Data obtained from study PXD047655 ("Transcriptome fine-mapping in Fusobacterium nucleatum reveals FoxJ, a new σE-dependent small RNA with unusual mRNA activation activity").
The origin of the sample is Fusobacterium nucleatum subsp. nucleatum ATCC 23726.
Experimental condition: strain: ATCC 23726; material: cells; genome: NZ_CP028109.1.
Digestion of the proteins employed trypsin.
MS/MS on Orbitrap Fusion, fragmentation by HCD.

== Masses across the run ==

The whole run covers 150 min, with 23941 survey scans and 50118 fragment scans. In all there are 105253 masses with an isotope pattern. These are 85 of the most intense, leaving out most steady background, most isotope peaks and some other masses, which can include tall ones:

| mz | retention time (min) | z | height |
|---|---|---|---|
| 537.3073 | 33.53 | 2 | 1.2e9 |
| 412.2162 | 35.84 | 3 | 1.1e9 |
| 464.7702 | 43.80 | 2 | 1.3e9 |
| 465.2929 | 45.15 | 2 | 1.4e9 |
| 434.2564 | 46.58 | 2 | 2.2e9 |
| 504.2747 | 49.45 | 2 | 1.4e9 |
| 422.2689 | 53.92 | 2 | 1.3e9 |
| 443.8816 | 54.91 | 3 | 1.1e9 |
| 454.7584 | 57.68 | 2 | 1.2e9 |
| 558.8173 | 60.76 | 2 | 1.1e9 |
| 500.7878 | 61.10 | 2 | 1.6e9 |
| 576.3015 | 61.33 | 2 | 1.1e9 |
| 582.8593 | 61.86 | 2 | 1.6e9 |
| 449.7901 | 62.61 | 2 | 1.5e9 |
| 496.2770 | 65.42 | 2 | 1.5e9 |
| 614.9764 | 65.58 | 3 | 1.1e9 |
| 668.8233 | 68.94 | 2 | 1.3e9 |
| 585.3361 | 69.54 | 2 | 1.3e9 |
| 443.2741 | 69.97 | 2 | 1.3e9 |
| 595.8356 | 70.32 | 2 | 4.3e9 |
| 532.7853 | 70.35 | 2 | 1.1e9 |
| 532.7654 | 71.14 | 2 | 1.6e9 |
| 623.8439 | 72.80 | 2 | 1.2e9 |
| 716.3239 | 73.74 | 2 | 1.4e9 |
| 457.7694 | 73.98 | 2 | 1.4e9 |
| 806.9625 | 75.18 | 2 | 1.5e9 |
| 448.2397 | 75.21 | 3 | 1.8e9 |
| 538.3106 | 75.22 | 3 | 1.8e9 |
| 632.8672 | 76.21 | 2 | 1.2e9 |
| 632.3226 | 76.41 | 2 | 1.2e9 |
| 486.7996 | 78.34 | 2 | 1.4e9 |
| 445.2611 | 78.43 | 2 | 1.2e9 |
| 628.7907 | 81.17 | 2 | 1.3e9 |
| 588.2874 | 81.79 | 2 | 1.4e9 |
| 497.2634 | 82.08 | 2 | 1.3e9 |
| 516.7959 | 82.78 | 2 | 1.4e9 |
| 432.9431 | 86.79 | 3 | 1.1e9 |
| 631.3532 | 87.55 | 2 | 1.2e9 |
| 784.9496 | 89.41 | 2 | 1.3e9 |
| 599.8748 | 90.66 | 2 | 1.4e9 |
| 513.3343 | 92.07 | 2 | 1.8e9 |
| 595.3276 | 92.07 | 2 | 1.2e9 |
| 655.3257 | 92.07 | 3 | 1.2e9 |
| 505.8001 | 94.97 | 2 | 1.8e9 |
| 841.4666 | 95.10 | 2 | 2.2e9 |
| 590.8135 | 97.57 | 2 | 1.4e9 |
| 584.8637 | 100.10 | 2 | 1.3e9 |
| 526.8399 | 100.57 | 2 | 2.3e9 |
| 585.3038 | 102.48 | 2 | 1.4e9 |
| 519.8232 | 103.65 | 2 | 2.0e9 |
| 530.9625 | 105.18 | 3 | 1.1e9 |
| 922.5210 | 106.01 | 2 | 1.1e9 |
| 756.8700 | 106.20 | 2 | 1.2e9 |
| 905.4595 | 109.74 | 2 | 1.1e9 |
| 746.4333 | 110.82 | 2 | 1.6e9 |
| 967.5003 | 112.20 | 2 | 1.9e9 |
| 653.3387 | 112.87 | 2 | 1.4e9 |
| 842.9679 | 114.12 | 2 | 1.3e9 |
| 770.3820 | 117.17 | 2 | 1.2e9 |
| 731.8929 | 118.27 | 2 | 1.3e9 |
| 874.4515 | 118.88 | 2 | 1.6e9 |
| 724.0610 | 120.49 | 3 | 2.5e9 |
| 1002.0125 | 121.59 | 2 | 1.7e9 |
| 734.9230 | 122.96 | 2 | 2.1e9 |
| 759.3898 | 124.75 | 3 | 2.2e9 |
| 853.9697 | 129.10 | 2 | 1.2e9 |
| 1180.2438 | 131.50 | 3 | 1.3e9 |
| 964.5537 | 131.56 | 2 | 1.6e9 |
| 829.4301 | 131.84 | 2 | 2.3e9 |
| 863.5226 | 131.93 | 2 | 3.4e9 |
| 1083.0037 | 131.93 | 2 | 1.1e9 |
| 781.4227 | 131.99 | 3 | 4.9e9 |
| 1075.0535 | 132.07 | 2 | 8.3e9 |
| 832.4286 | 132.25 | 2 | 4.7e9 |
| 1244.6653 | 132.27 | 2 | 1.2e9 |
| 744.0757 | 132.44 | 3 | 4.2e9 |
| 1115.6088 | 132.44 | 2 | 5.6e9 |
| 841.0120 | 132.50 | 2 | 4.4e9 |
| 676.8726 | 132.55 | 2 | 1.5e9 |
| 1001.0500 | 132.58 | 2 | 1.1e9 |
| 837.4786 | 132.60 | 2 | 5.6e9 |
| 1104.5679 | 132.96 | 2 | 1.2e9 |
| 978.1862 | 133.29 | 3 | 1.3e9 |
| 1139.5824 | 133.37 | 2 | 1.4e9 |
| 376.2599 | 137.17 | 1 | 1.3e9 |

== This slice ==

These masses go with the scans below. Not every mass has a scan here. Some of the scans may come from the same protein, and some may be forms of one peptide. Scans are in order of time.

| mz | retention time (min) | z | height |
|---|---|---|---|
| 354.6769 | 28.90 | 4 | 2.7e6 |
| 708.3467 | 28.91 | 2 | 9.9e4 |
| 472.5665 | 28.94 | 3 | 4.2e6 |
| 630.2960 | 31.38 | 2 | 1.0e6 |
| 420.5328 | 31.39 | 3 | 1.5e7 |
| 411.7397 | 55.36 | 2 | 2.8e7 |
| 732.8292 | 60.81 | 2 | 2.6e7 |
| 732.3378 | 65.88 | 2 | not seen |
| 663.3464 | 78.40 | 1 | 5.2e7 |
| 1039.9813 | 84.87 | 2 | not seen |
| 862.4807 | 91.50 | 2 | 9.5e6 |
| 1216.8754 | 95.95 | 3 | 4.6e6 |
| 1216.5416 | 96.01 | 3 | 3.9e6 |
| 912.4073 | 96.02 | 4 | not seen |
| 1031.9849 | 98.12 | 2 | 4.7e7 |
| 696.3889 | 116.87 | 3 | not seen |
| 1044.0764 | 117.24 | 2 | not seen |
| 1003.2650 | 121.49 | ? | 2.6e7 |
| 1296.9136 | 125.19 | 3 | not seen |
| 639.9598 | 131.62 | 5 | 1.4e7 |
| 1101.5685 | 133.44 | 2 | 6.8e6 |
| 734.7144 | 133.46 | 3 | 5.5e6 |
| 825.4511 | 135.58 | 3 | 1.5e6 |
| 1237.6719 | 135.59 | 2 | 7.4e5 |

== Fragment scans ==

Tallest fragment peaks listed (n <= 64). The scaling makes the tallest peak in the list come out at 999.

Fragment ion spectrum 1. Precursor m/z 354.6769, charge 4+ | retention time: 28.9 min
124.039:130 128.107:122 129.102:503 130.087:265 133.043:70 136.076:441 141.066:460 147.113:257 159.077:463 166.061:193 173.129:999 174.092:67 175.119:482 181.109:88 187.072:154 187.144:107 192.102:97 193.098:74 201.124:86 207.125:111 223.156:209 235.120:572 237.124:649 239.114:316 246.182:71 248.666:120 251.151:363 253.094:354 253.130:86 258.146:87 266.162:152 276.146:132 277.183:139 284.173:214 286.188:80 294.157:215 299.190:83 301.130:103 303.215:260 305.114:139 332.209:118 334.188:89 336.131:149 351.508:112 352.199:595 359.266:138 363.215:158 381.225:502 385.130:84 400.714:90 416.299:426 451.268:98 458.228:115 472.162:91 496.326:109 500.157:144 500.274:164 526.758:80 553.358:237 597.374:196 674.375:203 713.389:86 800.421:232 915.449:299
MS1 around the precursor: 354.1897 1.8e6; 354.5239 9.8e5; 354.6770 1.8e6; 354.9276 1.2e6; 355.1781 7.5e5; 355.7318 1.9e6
Suggested sequence: VTYHDSC(cam)HLKR
Probability correct: 99%
Protein: Putative iron-sulfur cluster-binding protein (HMPREF0397_1653, D5REL8)
Ion assignments: 133.043 imm C(cam) | 136.076 imm Y | 173.129 a2 | 175.119 y1 | 201.124 b2 | 277.183 y4^2 | 286.188 y2-NH3 | 303.215 y2 | 351.508 y8^3 | 385.130 int(SC(cam)H) | 400.714 y6^2 | 416.299 y3 | 458.228 y7^2 | 500.157 int(HDSC(cam)) | 526.758 y8^2 | 553.358 y4 | 713.389 y5 | 800.421 y6 | 915.449 y7

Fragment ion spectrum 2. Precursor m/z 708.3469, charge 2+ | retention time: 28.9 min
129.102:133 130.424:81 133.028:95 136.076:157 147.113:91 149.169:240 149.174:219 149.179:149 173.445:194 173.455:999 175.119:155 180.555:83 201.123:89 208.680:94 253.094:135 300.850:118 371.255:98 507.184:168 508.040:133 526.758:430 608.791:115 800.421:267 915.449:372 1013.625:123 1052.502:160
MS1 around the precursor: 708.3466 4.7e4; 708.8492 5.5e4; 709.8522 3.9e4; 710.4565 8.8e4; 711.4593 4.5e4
The same neutral mass as scan 1, at another charge and at about the same time. Recurring here: scan 1's b2, y1, y6, y7 and y8^2.
Suggested sequence: VTYHDSC(cam)HLKR
Probability correct: 99%
Protein: Putative iron-sulfur cluster-binding protein (HMPREF0397_1653, D5REL8)
Ion assignments: 136.076 imm Y | 175.119 y1 | 201.123 b2 | 526.758 y8^2 | 800.421 y6 | 915.449 y7 | 1052.502 y8

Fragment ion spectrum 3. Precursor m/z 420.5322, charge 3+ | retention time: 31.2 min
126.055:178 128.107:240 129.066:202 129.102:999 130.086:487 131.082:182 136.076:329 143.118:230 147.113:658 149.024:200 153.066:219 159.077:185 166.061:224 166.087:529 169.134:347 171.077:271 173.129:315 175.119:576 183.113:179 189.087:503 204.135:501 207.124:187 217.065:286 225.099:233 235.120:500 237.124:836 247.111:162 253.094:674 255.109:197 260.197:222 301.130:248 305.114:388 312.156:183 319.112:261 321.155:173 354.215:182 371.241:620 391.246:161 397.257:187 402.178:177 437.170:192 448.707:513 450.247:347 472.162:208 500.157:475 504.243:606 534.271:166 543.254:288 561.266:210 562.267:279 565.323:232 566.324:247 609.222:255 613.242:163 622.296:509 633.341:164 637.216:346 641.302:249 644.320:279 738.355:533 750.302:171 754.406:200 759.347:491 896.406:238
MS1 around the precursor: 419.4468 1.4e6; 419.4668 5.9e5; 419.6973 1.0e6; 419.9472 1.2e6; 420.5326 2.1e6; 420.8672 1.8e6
Relative to scan 1, the neutral mass is about 156.10 Da lighter. Moved by the same mass: that scan's y2 to 147.113 (y1 here), y3 to 260.197 (y2 here), y4 to 397.257 (y3 here), y6 to 644.320 (y5 here), y7 to 759.347 (y6 here).
Suggested sequence: VTYHDSC(cam)HLK
Probability correct: 99%
Protein: Putative iron-sulfur cluster-binding protein (HMPREF0397_1653, D5REL8)
Ion assignments: 129.102 y1-H2O | 130.086 y1-NH3 | 136.076 imm Y | 147.113 y1 | 173.129 a2 | 183.113 b2-H2O | 260.197 y2 | 397.257 y3 | 448.707 y7^2 | 644.320 y5 | 759.347 y6 | 896.406 y7

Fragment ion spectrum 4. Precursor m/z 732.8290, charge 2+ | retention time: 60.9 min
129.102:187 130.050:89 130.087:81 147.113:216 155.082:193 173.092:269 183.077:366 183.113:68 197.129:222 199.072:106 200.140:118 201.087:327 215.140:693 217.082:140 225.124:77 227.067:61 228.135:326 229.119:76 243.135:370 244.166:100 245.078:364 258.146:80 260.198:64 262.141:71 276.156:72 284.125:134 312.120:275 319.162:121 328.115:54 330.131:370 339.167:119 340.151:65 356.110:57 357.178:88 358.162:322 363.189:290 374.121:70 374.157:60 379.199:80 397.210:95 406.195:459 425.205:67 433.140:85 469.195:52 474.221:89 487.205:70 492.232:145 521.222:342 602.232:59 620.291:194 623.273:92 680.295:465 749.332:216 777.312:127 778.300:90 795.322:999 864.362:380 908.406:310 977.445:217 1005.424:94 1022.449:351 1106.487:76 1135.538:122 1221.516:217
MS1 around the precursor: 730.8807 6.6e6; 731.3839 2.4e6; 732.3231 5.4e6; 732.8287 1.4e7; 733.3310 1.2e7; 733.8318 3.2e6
Suggested sequence: EAEININ(deam)GMESEK
Probability correct: 99%
Protein: Putative iron-sulfur cluster-binding protein (HMPREF0397_1653, D5REL8)
Ion assignments: 129.102 y1-H2O | 130.087 y1-NH3 | 147.113 y1 | 173.092 a2 | 183.077 b2-H2O | 199.072 int(ES-H2O) | 200.140 int(IN-CO) | 201.087 b2 | 215.140 int(EI-CO) | 217.082 int(ES) | 225.124 int(EI-H2O) | 228.135 int(IN) | 229.119 int(IN(deam)) | 243.135 int(EI) | 258.146 y2-H2O | 276.156 y2 | 312.120 b3-H2O | 330.131 b3 | 339.167 int(EIN-H2O) | 357.178 int(EIN) | 363.189 y3 | 425.205 b4-H2O | 433.140 int(N(deam)GME) | 474.221 y4-H2O | 492.232 y4 | 623.273 y5 | 680.295 y6 | 777.312 y7-H2O | 778.300 y7-NH3 | 795.322 y7 | 908.406 y8 | 1005.424 y9-NH3 | 1022.449 y9 | 1135.538 y10

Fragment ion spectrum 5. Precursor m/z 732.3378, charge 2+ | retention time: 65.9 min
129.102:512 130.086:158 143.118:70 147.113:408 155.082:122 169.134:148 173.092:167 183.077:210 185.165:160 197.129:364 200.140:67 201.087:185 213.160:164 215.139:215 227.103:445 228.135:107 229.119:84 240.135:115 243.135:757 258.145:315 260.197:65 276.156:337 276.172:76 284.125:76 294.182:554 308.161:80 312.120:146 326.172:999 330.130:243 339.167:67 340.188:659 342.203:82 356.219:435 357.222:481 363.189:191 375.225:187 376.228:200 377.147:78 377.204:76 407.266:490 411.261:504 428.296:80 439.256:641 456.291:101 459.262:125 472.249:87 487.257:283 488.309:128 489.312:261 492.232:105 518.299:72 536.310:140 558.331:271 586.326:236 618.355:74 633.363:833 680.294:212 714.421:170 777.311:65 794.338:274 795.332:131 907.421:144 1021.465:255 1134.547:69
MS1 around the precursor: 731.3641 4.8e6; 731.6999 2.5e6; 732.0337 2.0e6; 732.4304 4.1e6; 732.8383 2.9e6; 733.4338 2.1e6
Against scan 4, the neutral mass is about 0.98 Da lighter. The peaks in common include that scan's b2, b3, y1, y2, y3, y4 and y6. Shifted by that mass: that scan's y7 to 794.338, y8 to 907.421, y9 to 1021.465, y10 to 1134.547.
Suggested sequence: EAEININGMESEK
Probability correct: 99%
Protein: Putative iron-sulfur cluster-binding protein (HMPREF0397_1653, D5REL8)
Ion assignments: 129.102 y1-H2O | 130.086 y1-NH3 | 147.113 y1 | 173.092 a2 | 183.077 b2-H2O | 201.087 b2 | 258.145 y2-H2O | 276.156 y2 | 312.120 b3-H2O | 330.130 b3 | 363.189 y3 | 492.232 y4 | 680.294 y6 | 777.311 y7-NH3 | 794.338 y7 | 907.421 y8 | 1021.465 y9 | 1134.547 y10

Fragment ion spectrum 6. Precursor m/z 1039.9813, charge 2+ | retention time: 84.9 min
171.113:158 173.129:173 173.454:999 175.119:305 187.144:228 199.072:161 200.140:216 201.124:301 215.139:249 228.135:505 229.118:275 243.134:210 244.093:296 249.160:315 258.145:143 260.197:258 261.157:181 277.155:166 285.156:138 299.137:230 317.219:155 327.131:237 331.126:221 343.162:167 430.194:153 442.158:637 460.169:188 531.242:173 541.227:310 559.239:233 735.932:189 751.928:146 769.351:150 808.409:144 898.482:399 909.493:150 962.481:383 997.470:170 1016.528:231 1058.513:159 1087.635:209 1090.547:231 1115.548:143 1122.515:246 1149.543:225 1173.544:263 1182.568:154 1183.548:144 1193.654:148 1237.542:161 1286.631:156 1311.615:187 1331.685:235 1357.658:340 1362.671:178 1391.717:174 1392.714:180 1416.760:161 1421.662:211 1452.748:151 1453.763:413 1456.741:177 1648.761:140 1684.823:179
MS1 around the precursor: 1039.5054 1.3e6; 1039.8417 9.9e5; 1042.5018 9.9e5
Suggested sequence: ESGADVVALDC(cam)PGC(cam)LM(ox)QIK
Probability correct: 90%
Protein: Putative iron-sulfur cluster-binding protein (HMPREF0397_1653, D5REL8)
Ion assignments: 199.072 b2-H2O | 244.093 int(GAD) | 260.197 y2 | 327.131 b4-H2O | 331.126 int(SGAD) | 343.162 int(GADV) | 442.158 b5-H2O | 460.169 b5 | 531.242 a6 | 541.227 b6-H2O | 559.239 b6 | 808.409 y6 | 898.482 y8-CH4SO | 962.481 y8 | 1058.513 y9-CH4SO | 1122.515 y9 | 1173.544 y10-CH4SO | 1237.542 y10 | 1286.631 y11-CH4SO | 1357.658 y12-CH4SO | 1421.662 y12 | 1456.741 y13-CH4SO

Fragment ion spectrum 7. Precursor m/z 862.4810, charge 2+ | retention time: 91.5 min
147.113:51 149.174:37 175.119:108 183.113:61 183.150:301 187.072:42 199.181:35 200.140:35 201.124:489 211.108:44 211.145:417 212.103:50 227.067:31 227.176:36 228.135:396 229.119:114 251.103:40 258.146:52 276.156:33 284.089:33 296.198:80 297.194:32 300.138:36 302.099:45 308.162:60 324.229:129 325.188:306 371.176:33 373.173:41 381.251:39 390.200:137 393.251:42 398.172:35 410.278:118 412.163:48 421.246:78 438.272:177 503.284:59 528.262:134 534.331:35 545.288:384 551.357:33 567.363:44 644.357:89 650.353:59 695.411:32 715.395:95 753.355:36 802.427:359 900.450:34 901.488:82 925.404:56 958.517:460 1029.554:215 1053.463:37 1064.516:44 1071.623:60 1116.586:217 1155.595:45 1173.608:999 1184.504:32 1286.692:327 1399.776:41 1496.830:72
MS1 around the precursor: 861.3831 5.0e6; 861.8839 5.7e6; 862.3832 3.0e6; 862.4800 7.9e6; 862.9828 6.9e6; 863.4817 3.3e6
Suggested sequence: INPLIGSAGVSAVPMAAR
Probability correct: 99%
Protein: Glutaconyl-CoA decarboxylase subunit beta (gcdB, D5RC26)
Ion assignments: 175.119 y1 | 183.150 int(PL-CO) | 199.181 int(LI-CO) | 200.140 a2 | 211.108 b2-NH3 | 211.145 int(PL) | 212.103 int(NP) | 227.176 int(LI) | 228.135 b2 | 258.146 int(IGS) | 297.194 a3 | 300.138 int(PMA) | 308.162 b3-NH3 | 324.229 int(PLI) | 325.188 b3 | 371.176 int(PMAA) | 381.251 int(PLIG) | 410.278 a4 | 421.246 b4-NH3 | 438.272 b4 | 528.262 y5-NH3 | 534.331 b5-NH3 | 545.288 y5 | 551.357 b5 | 644.357 y6 | 695.411 b7 | 715.395 y7 | 802.427 y8 | 901.488 y9 | 958.517 y10 | 1029.554 y11 | 1116.586 y12 | 1155.595 y13-H2O | 1173.608 y13 | 1286.692 y14 | 1399.776 y15 | 1496.830 y16
Looks chimeric with: DLEDGEYSYFINEK [z=2] - 147.113 y1 | 229.119 b2 | 276.156 y2 | 390.200 y3 | 503.284 y4 | 650.353 y5 | 900.450 y7

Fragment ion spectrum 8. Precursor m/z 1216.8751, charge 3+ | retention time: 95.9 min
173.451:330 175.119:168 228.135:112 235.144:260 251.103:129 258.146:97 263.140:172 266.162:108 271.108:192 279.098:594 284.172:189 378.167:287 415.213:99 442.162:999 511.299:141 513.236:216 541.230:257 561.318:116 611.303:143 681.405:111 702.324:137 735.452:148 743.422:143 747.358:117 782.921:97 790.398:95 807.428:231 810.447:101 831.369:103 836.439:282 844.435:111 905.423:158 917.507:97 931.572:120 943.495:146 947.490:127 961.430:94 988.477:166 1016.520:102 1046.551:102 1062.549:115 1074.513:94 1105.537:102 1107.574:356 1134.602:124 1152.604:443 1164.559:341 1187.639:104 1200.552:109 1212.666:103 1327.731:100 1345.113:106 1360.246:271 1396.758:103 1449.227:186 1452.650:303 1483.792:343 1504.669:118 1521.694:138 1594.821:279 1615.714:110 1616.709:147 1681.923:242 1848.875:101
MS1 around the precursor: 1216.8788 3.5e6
Suggested sequence: YDYVVSAC(cam)PSC(cam)THQLHLYPTFFEEGTEMHK via the M+2 peak
Probability correct: 90%
Protein: Putative iron-sulfur cluster-binding protein (HMPREF0397_1653, D5REL8)
Ion assignments: 251.103 a2 | 258.146 int(VSA) | 266.162 y2-H2O | 279.098 b2 | 284.172 y2 | 378.167 int(DYV) | 415.213 y3 | 442.162 b3 | 513.236 a4 | 541.230 b4 | 702.324 y6 | 831.369 y7 | 1345.113 y22^2 | 1452.650 y12 | 1615.714 y13 | 1616.709 b27^2

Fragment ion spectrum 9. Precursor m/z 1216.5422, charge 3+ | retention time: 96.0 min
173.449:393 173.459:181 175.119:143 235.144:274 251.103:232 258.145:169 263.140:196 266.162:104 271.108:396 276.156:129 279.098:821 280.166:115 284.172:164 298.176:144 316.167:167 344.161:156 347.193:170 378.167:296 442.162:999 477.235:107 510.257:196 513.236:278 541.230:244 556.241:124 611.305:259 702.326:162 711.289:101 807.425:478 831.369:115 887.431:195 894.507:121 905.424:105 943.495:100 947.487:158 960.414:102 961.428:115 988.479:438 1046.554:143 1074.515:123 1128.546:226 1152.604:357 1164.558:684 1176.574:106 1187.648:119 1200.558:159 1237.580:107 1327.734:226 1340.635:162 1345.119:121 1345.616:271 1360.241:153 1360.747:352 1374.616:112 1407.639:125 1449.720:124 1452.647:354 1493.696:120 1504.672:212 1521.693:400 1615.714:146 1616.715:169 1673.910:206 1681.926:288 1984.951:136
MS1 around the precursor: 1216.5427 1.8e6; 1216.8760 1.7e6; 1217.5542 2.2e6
Suggested sequence: YDYVVSAC(cam)PSC(cam)THQLHLYPTFFEEGTEMHK via the M+1 peak
Probability correct: 85%
Protein: Putative iron-sulfur cluster-binding protein (HMPREF0397_1653, D5REL8)
Ion assignments: 251.103 a2 | 258.145 int(VSA) | 266.162 y2-H2O | 279.098 b2 | 284.172 y2 | 378.167 int(DYV) | 442.162 b3 | 477.235 int(DYVV) | 513.236 a4 | 541.230 b4 | 702.326 y6 | 711.289 int(PSC(cam)THQ) | 831.369 y7 | 960.414 y8 | 1345.119 y22^2 | 1345.616 y22^2 iso1 | 1452.647 y12 | 1615.714 y13 | 1616.715 b27^2

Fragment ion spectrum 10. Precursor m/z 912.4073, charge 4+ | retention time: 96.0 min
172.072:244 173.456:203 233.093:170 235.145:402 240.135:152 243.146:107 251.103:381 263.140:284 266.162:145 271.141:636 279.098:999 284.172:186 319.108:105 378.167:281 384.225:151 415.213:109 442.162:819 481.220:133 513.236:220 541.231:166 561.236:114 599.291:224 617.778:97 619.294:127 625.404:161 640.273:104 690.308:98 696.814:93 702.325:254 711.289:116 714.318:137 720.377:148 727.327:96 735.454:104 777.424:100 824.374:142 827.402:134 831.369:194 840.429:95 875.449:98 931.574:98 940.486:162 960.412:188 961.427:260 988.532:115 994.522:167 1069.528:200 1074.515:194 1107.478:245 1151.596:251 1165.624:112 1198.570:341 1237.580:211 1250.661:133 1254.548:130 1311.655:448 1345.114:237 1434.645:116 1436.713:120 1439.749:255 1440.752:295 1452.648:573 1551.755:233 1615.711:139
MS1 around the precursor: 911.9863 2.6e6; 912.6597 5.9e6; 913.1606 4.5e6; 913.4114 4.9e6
Suggested sequence: YDYVVSAC(cam)PSC(cam)THQLHLYPTFFEEGTEMHK
Probability correct: 99%
Protein: Putative iron-sulfur cluster-binding protein (HMPREF0397_1653, D5REL8)
Ion assignments: 251.103 a2 | 266.162 y2-H2O | 279.098 b2 | 284.172 y2 | 319.108 int(SAC(cam)) | 378.167 int(DYV) | 415.213 y3 | 442.162 b3 | 513.236 a4 | 541.231 b4 | 702.325 y6 | 711.289 int(PSC(cam)THQ) | 727.327 b6 | 831.369 y7 | 960.412 y8 | 1107.478 y9 | 1254.548 y10 | 1345.114 y22^2 | 1434.645 y12-H2O | 1452.648 y12 | 1615.711 y13

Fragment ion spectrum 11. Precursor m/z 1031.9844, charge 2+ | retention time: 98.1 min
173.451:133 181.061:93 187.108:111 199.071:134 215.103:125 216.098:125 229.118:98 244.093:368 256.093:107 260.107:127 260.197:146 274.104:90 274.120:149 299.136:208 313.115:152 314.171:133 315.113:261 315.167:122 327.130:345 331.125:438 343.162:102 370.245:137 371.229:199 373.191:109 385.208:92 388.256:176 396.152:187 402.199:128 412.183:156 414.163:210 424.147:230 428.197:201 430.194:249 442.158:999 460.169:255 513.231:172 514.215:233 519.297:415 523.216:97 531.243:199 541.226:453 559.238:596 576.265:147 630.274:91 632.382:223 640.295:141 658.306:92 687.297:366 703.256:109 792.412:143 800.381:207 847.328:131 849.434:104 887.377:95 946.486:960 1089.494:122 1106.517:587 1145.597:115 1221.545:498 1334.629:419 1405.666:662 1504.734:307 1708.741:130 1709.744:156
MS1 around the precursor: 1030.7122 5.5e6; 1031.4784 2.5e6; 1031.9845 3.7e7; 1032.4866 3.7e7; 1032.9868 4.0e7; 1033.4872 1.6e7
Against scan 6, the neutral mass is about 15.99 Da lighter. Shared peaks include scan 6's b5, b6 and y2. Moved by the same mass: scan 6's y6 to 792.412, y8 to 946.486, y9 to 1106.517, y10 to 1221.545, y12 to 1405.666.
Suggested sequence: ESGADVVALDC(cam)PGC(cam)LMQIK
Probability correct: 99%
Protein: Putative iron-sulfur cluster-binding protein (HMPREF0397_1653, D5REL8)
Ion assignments: 187.108 int(DV-CO) | 199.071 b2-H2O | 215.103 int(DV) | 216.098 int(SGA) | 229.118 int(LD) | 244.093 int(GAD) | 256.093 b3-H2O | 260.107 int(MQ) | 260.197 y2 | 274.104 b3 | 274.120 int(C(cam)L) | 314.171 int(DVV) | 315.113 int(C(cam)PG) | 327.130 b4-H2O | 331.125 int(SGAD) | 343.162 int(GADV) | 370.245 y3-H2O | 371.229 y3-NH3 | 373.191 int(LMQ) | 385.208 int(ADVV) | 388.256 y3 | 428.197 int(PGC(cam)L) | 442.158 b5-H2O | 460.169 b5 | 519.297 y4 | 531.243 a6 | 541.226 b6-H2O | 559.238 b6 | 632.382 y5 | 640.295 b7-H2O | 658.306 b7 | 687.297 int(PGC(cam)LMQ) | 792.412 y6 | 849.434 y7 | 946.486 y8 | 1089.494 y9-NH3 | 1106.517 y9 | 1221.545 y10 | 1334.629 y11 | 1405.666 y12 | 1504.734 y13

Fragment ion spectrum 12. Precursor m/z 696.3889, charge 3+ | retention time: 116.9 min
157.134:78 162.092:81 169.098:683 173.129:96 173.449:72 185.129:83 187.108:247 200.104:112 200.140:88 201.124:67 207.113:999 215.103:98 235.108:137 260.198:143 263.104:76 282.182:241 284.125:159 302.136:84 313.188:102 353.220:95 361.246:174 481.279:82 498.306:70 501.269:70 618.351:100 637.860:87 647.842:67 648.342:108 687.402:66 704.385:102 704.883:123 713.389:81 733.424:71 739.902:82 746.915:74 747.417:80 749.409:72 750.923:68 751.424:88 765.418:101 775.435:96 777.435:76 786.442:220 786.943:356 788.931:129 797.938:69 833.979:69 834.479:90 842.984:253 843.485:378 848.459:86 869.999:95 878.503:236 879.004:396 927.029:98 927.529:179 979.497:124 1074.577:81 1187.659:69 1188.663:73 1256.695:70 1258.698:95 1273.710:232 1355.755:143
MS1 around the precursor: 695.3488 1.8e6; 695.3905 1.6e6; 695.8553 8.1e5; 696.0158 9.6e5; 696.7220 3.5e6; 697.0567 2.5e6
Suggested sequence: SFPAIAQVPLRDFFHTIK
Probability correct: 99%
Protein: Putative iron-sulfur cluster-binding protein (HMPREF0397_1653, D5REL8)
Ion assignments: 207.113 a2 | 235.108 b2 | 260.198 y2 | 282.182 int(PAI) | 313.188 int(IAQ) | 353.220 int(PAIA) | 361.246 y3 | 481.279 y4-NH3 | 498.306 y4 | 618.351 y16^3 | 713.389 b13-NH3^2 | 750.923 y12^2 | 751.424 y12^2 iso1 | 777.435 y13-H2O^2 | 786.442 y13^2 | 786.943 y13^2 iso1 | 833.979 y14-H2O^2 | 834.479 y14-H2O^2 iso1 | 842.984 y14^2 | 843.485 y14^2 iso1 | 878.503 y15^2 | 879.004 y15^2 iso1 | 927.029 y16^2 | 927.529 y16^2 iso1 | 1256.695 y10-NH3 | 1273.710 y10 | 1355.755 y11-NH3

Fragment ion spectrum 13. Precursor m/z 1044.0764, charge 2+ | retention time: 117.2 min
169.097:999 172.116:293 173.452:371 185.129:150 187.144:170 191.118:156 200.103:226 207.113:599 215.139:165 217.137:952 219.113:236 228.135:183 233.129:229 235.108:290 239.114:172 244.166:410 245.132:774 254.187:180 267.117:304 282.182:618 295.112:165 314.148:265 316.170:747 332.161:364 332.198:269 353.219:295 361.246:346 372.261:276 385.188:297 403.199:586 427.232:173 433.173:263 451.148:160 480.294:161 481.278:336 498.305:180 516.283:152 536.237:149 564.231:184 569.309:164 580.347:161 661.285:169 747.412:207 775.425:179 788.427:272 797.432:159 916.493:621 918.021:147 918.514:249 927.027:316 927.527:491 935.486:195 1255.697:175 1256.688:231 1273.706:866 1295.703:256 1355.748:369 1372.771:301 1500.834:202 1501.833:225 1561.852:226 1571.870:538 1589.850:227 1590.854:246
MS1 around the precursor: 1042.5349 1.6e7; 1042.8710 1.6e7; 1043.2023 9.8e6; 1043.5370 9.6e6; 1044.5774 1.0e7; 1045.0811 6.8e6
Same neutral mass as scan 12, at another charge and at about the same time. Shared peaks include that scan's b2, y3, y4, y10 and y16^2.
Suggested sequence: SFPAIAQVPLRDFFHTIK
Probability correct: 99%
Protein: Putative iron-sulfur cluster-binding protein (HMPREF0397_1653, D5REL8)
Ion assignments: 207.113 a2 | 235.108 b2 | 282.182 int(PAI) | 314.148 b3-H2O | 332.161 b3 | 353.219 int(PAIA) | 361.246 y3 | 385.188 b4-H2O | 403.199 b4 | 480.294 y4-H2O | 481.278 y4-NH3 | 498.305 y4 | 516.283 b5 | 569.309 b6-H2O | 580.347 int(PAIAQV) | 918.021 y16-H2O^2 | 918.514 y16-NH3^2 | 927.027 y16^2 | 927.527 y16^2 iso1 | 1255.697 y10-H2O | 1256.688 y10-NH3 | 1273.706 y10 | 1295.703 b12 | 1355.748 y11-NH3 | 1372.771 y11 | 1500.834 y12 | 1501.833 y12 iso1 | 1561.852 a14 | 1571.870 y13 | 1589.850 b14 | 1590.854 b14 iso1

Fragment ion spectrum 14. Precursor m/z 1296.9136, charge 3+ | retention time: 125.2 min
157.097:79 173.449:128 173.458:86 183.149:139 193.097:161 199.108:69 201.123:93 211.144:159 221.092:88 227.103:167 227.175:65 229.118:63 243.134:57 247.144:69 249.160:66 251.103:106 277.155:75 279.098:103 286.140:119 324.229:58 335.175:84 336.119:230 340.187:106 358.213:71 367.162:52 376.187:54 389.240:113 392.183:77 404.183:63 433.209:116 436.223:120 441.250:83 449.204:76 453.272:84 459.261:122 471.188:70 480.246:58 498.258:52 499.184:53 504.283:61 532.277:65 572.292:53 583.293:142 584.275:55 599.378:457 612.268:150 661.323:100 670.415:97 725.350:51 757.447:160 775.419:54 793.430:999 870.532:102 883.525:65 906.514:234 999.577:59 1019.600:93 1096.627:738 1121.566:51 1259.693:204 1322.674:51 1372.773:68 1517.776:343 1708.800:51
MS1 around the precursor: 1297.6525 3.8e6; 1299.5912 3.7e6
Suggested sequence: GVEFVEM(ox)NDC(cam)DNC(cam)C(cam)GFGGSYSLLYPEISAPILEK via the M+2 peak
Probability correct: 80%
Also possible: GVEFVEM(ox)N(deam)DC(cam)DNC(cam)C(cam)GFGGSYSLLYPEISAPILEK via the M+1 peak 5%
The extra dalton could be deamidation or an isotope peak.
Protein: Putative iron-sulfur cluster-binding protein (HMPREF0397_1653, D5REL8)
Ion assignments for the leading candidate: 157.097 b2 | 286.140 b3 | 324.229 int(PIL) | 340.187 int(PEI) | 376.187 int(VEF) | 389.240 y3 | 433.209 b4 | 453.272 int(PILE) | 498.258 int(PEISA) | 504.283 a5 | 532.277 b5 | 599.378 y5 | 661.323 b6 | 670.415 y6 | 757.447 y7 | 870.532 y8 | 999.577 y9 | 1096.627 y10 | 1259.693 y11 | 1372.773 y12

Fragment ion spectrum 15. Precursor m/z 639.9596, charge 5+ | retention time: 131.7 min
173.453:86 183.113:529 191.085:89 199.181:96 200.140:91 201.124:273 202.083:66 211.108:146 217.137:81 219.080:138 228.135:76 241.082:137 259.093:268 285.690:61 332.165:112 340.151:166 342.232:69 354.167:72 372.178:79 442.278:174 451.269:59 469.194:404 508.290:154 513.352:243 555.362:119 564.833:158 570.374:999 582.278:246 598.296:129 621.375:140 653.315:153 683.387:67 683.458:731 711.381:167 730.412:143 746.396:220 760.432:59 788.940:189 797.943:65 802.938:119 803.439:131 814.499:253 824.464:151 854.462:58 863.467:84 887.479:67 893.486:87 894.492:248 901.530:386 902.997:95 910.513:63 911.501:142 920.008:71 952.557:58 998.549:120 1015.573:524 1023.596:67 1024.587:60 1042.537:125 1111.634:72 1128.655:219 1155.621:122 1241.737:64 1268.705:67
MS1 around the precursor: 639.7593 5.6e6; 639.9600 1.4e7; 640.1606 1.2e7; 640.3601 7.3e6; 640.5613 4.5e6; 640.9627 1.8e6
Suggested sequence: no reliable match

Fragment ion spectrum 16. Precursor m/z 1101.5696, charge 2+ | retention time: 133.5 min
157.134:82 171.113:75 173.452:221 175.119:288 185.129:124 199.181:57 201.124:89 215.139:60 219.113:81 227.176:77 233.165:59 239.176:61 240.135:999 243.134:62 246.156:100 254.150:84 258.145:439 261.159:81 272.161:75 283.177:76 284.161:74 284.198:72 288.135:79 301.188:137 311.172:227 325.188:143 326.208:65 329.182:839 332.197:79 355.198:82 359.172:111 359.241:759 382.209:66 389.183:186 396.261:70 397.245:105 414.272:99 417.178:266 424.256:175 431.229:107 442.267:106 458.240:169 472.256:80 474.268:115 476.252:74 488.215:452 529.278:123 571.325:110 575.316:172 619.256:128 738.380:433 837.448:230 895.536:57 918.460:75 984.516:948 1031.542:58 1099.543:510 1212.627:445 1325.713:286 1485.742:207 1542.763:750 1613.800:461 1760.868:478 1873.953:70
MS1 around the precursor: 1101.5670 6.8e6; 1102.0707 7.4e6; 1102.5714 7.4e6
Suggested sequence: GTVAIFAGC(cam)LLDFVYTDLAR
Probability correct: 99%
Protein: Putative iron-sulfur cluster-binding protein (HMPREF0397_1653, D5REL8)
Ion assignments: 157.134 int(AI-CO) | 171.113 int(VA) | 175.119 y1 | 185.129 int(AI) | 199.181 int(LL-CO) | 201.124 int(TV) | 219.113 int(FA) | 227.176 int(LL) | 233.165 int(IF-CO) | 240.135 b3-H2O | 246.156 y2 | 254.150 int(TVA-H2O) | 258.145 b3 | 261.159 int(IF) | 272.161 int(TVA) | 284.198 int(VAI) | 301.188 a4 | 311.172 b4-H2O | 329.182 b4 | 332.197 int(AIF) | 359.241 y3 | 414.272 a5 | 424.256 b5-H2O | 442.267 b5 | 474.268 y4 | 571.325 b6-H2O | 575.316 y5 | 738.380 y6 | 837.448 y7 | 984.516 y8 | 1099.543 y9 | 1212.627 y10 | 1325.713 y11 | 1485.742 y12 | 1542.763 y13 | 1613.800 y14 | 1760.868 y15 | 1873.953 y16

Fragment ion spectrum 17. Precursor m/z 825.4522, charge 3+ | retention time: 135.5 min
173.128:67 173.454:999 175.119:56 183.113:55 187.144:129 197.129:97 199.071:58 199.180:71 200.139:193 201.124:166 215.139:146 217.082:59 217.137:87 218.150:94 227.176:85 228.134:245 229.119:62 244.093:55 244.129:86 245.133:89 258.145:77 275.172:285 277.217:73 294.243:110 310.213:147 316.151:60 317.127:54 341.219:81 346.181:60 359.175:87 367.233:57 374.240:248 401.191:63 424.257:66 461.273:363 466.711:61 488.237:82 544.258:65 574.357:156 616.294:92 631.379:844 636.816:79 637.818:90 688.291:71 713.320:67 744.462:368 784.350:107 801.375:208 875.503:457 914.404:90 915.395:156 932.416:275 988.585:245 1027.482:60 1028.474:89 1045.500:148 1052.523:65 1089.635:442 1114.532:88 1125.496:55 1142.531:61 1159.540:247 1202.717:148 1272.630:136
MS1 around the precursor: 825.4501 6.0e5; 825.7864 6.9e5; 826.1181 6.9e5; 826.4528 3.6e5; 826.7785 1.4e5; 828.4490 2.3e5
Suggested sequence: LSDTAQNAMINIITIMLGLSVGAK
Probability correct: 99%
Protein: Glutaconyl-CoA decarboxylase subunit beta (gcdB, D5RC26)
Ion assignments: 173.128 a2 | 183.113 b2-H2O | 187.144 int(IT-CO) | 197.129 int(IT-H2O) | 199.071 int(DT-H2O) | 199.180 int(II-CO) | 200.139 y2-H2O | 201.124 b2 | 215.139 int(IT) | 217.082 int(DT) | 217.137 int(MI-CO) | 218.150 y2 | 227.176 int(II) | 228.134 int(IN) | 244.129 int(SVG) | 245.133 int(MI) | 258.145 y3-NH3 | 275.172 y3 | 316.151 b3 | 317.127 int(NAM) | 341.219 int(INI) | 346.181 int(TIM) | 359.175 int(MIN) | 374.240 y4 | 461.273 y5 | 488.237 b5 | 574.357 y6 | 616.294 b6 | 631.379 y7 | 744.462 y8 | 784.350 b8-NH3 | 801.375 b8 | 875.503 y9 | 914.404 b9-H2O | 915.395 b9-NH3 | 932.416 b9 | 988.585 y10 | 1027.482 b10-H2O | 1028.474 b10-NH3 | 1045.500 b10 | 1089.635 y11 | 1159.540 b11 | 1202.717 y12 | 1272.630 b12

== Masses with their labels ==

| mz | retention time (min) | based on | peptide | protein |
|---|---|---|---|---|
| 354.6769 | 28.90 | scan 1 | VTYHDSC(cam)HLKR | Putative iron-sulfur cluster-binding protein (D5REL8) |
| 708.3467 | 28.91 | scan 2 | VTYHDSC(cam)HLKR | Putative iron-sulfur cluster-binding protein (D5REL8) |
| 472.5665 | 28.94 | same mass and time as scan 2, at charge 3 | VTYHDSC(cam)HLKR | Putative iron-sulfur cluster-binding protein (D5REL8) |
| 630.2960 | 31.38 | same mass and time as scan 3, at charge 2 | VTYHDSC(cam)HLK | Putative iron-sulfur cluster-binding protein (D5REL8) |
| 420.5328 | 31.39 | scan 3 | VTYHDSC(cam)HLK | Putative iron-sulfur cluster-binding protein (D5REL8) |
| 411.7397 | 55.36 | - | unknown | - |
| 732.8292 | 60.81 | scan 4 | EAEININ(deam)GMESEK | Putative iron-sulfur cluster-binding protein (D5REL8) |
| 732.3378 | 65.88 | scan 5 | EAEININGMESEK | Putative iron-sulfur cluster-binding protein (D5REL8) |
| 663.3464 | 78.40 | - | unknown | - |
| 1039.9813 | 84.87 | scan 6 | ESGADVVALDC(cam)PGC(cam)LM(ox)QIK | Putative iron-sulfur cluster-binding protein (D5REL8) |
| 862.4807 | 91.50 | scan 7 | INPLIGSAGVSAVPMAAR | gcdB |
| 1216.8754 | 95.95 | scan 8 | YDYVVSAC(cam)PSC(cam)THQLHLYPTFFEEGTEMHK via the M+2 peak | Putative iron-sulfur cluster-binding protein (D5REL8) |
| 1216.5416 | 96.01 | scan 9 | YDYVVSAC(cam)PSC(cam)THQLHLYPTFFEEGTEMHK via the M+1 peak | Putative iron-sulfur cluster-binding protein (D5REL8) |
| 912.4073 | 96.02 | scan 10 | YDYVVSAC(cam)PSC(cam)THQLHLYPTFFEEGTEMHK | Putative iron-sulfur cluster-binding protein (D5REL8) |
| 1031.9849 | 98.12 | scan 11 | ESGADVVALDC(cam)PGC(cam)LMQIK | Putative iron-sulfur cluster-binding protein (D5REL8) |
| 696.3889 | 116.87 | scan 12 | SFPAIAQVPLRDFFHTIK | Putative iron-sulfur cluster-binding protein (D5REL8) |
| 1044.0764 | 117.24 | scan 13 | SFPAIAQVPLRDFFHTIK | Putative iron-sulfur cluster-binding protein (D5REL8) |
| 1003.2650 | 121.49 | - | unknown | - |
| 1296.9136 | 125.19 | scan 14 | GVEFVEM(ox)NDC(cam)DNC(cam)C(cam)GFGGSYSLLYPEISAPILEK via the M+2 peak (uncertain) | Putative iron-sulfur cluster-binding protein (D5REL8) |
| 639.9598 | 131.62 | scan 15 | unknown | - |
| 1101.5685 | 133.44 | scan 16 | GTVAIFAGC(cam)LLDFVYTDLAR | Putative iron-sulfur cluster-binding protein (D5REL8) |
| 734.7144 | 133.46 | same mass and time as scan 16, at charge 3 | GTVAIFAGC(cam)LLDFVYTDLAR | Putative iron-sulfur cluster-binding protein (D5REL8) |
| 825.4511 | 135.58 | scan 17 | LSDTAQNAMINIITIMLGLSVGAK | gcdB |
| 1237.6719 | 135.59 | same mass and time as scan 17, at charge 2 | LSDTAQNAMINIITIMLGLSVGAK | gcdB |

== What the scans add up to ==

- Scans 1, 2, 3, 4, 5, 6, 8, 9, 10, 11, 12, 13, 14 and 16: 8 peptides of Putative iron-sulfur cluster-binding protein (HMPREF0397_1653, D5REL8). These scans cover residues 450-467, 475-494, 532-574, 607-617, 634-667 and 674-692 of its 719 residues.
- Scans 7 and 17: 2 peptides of Glutaconyl-CoA decarboxylase subunit beta (gcdB, D5RC26). These scans cover residues 246-269 and 313-330 of its 375 residues.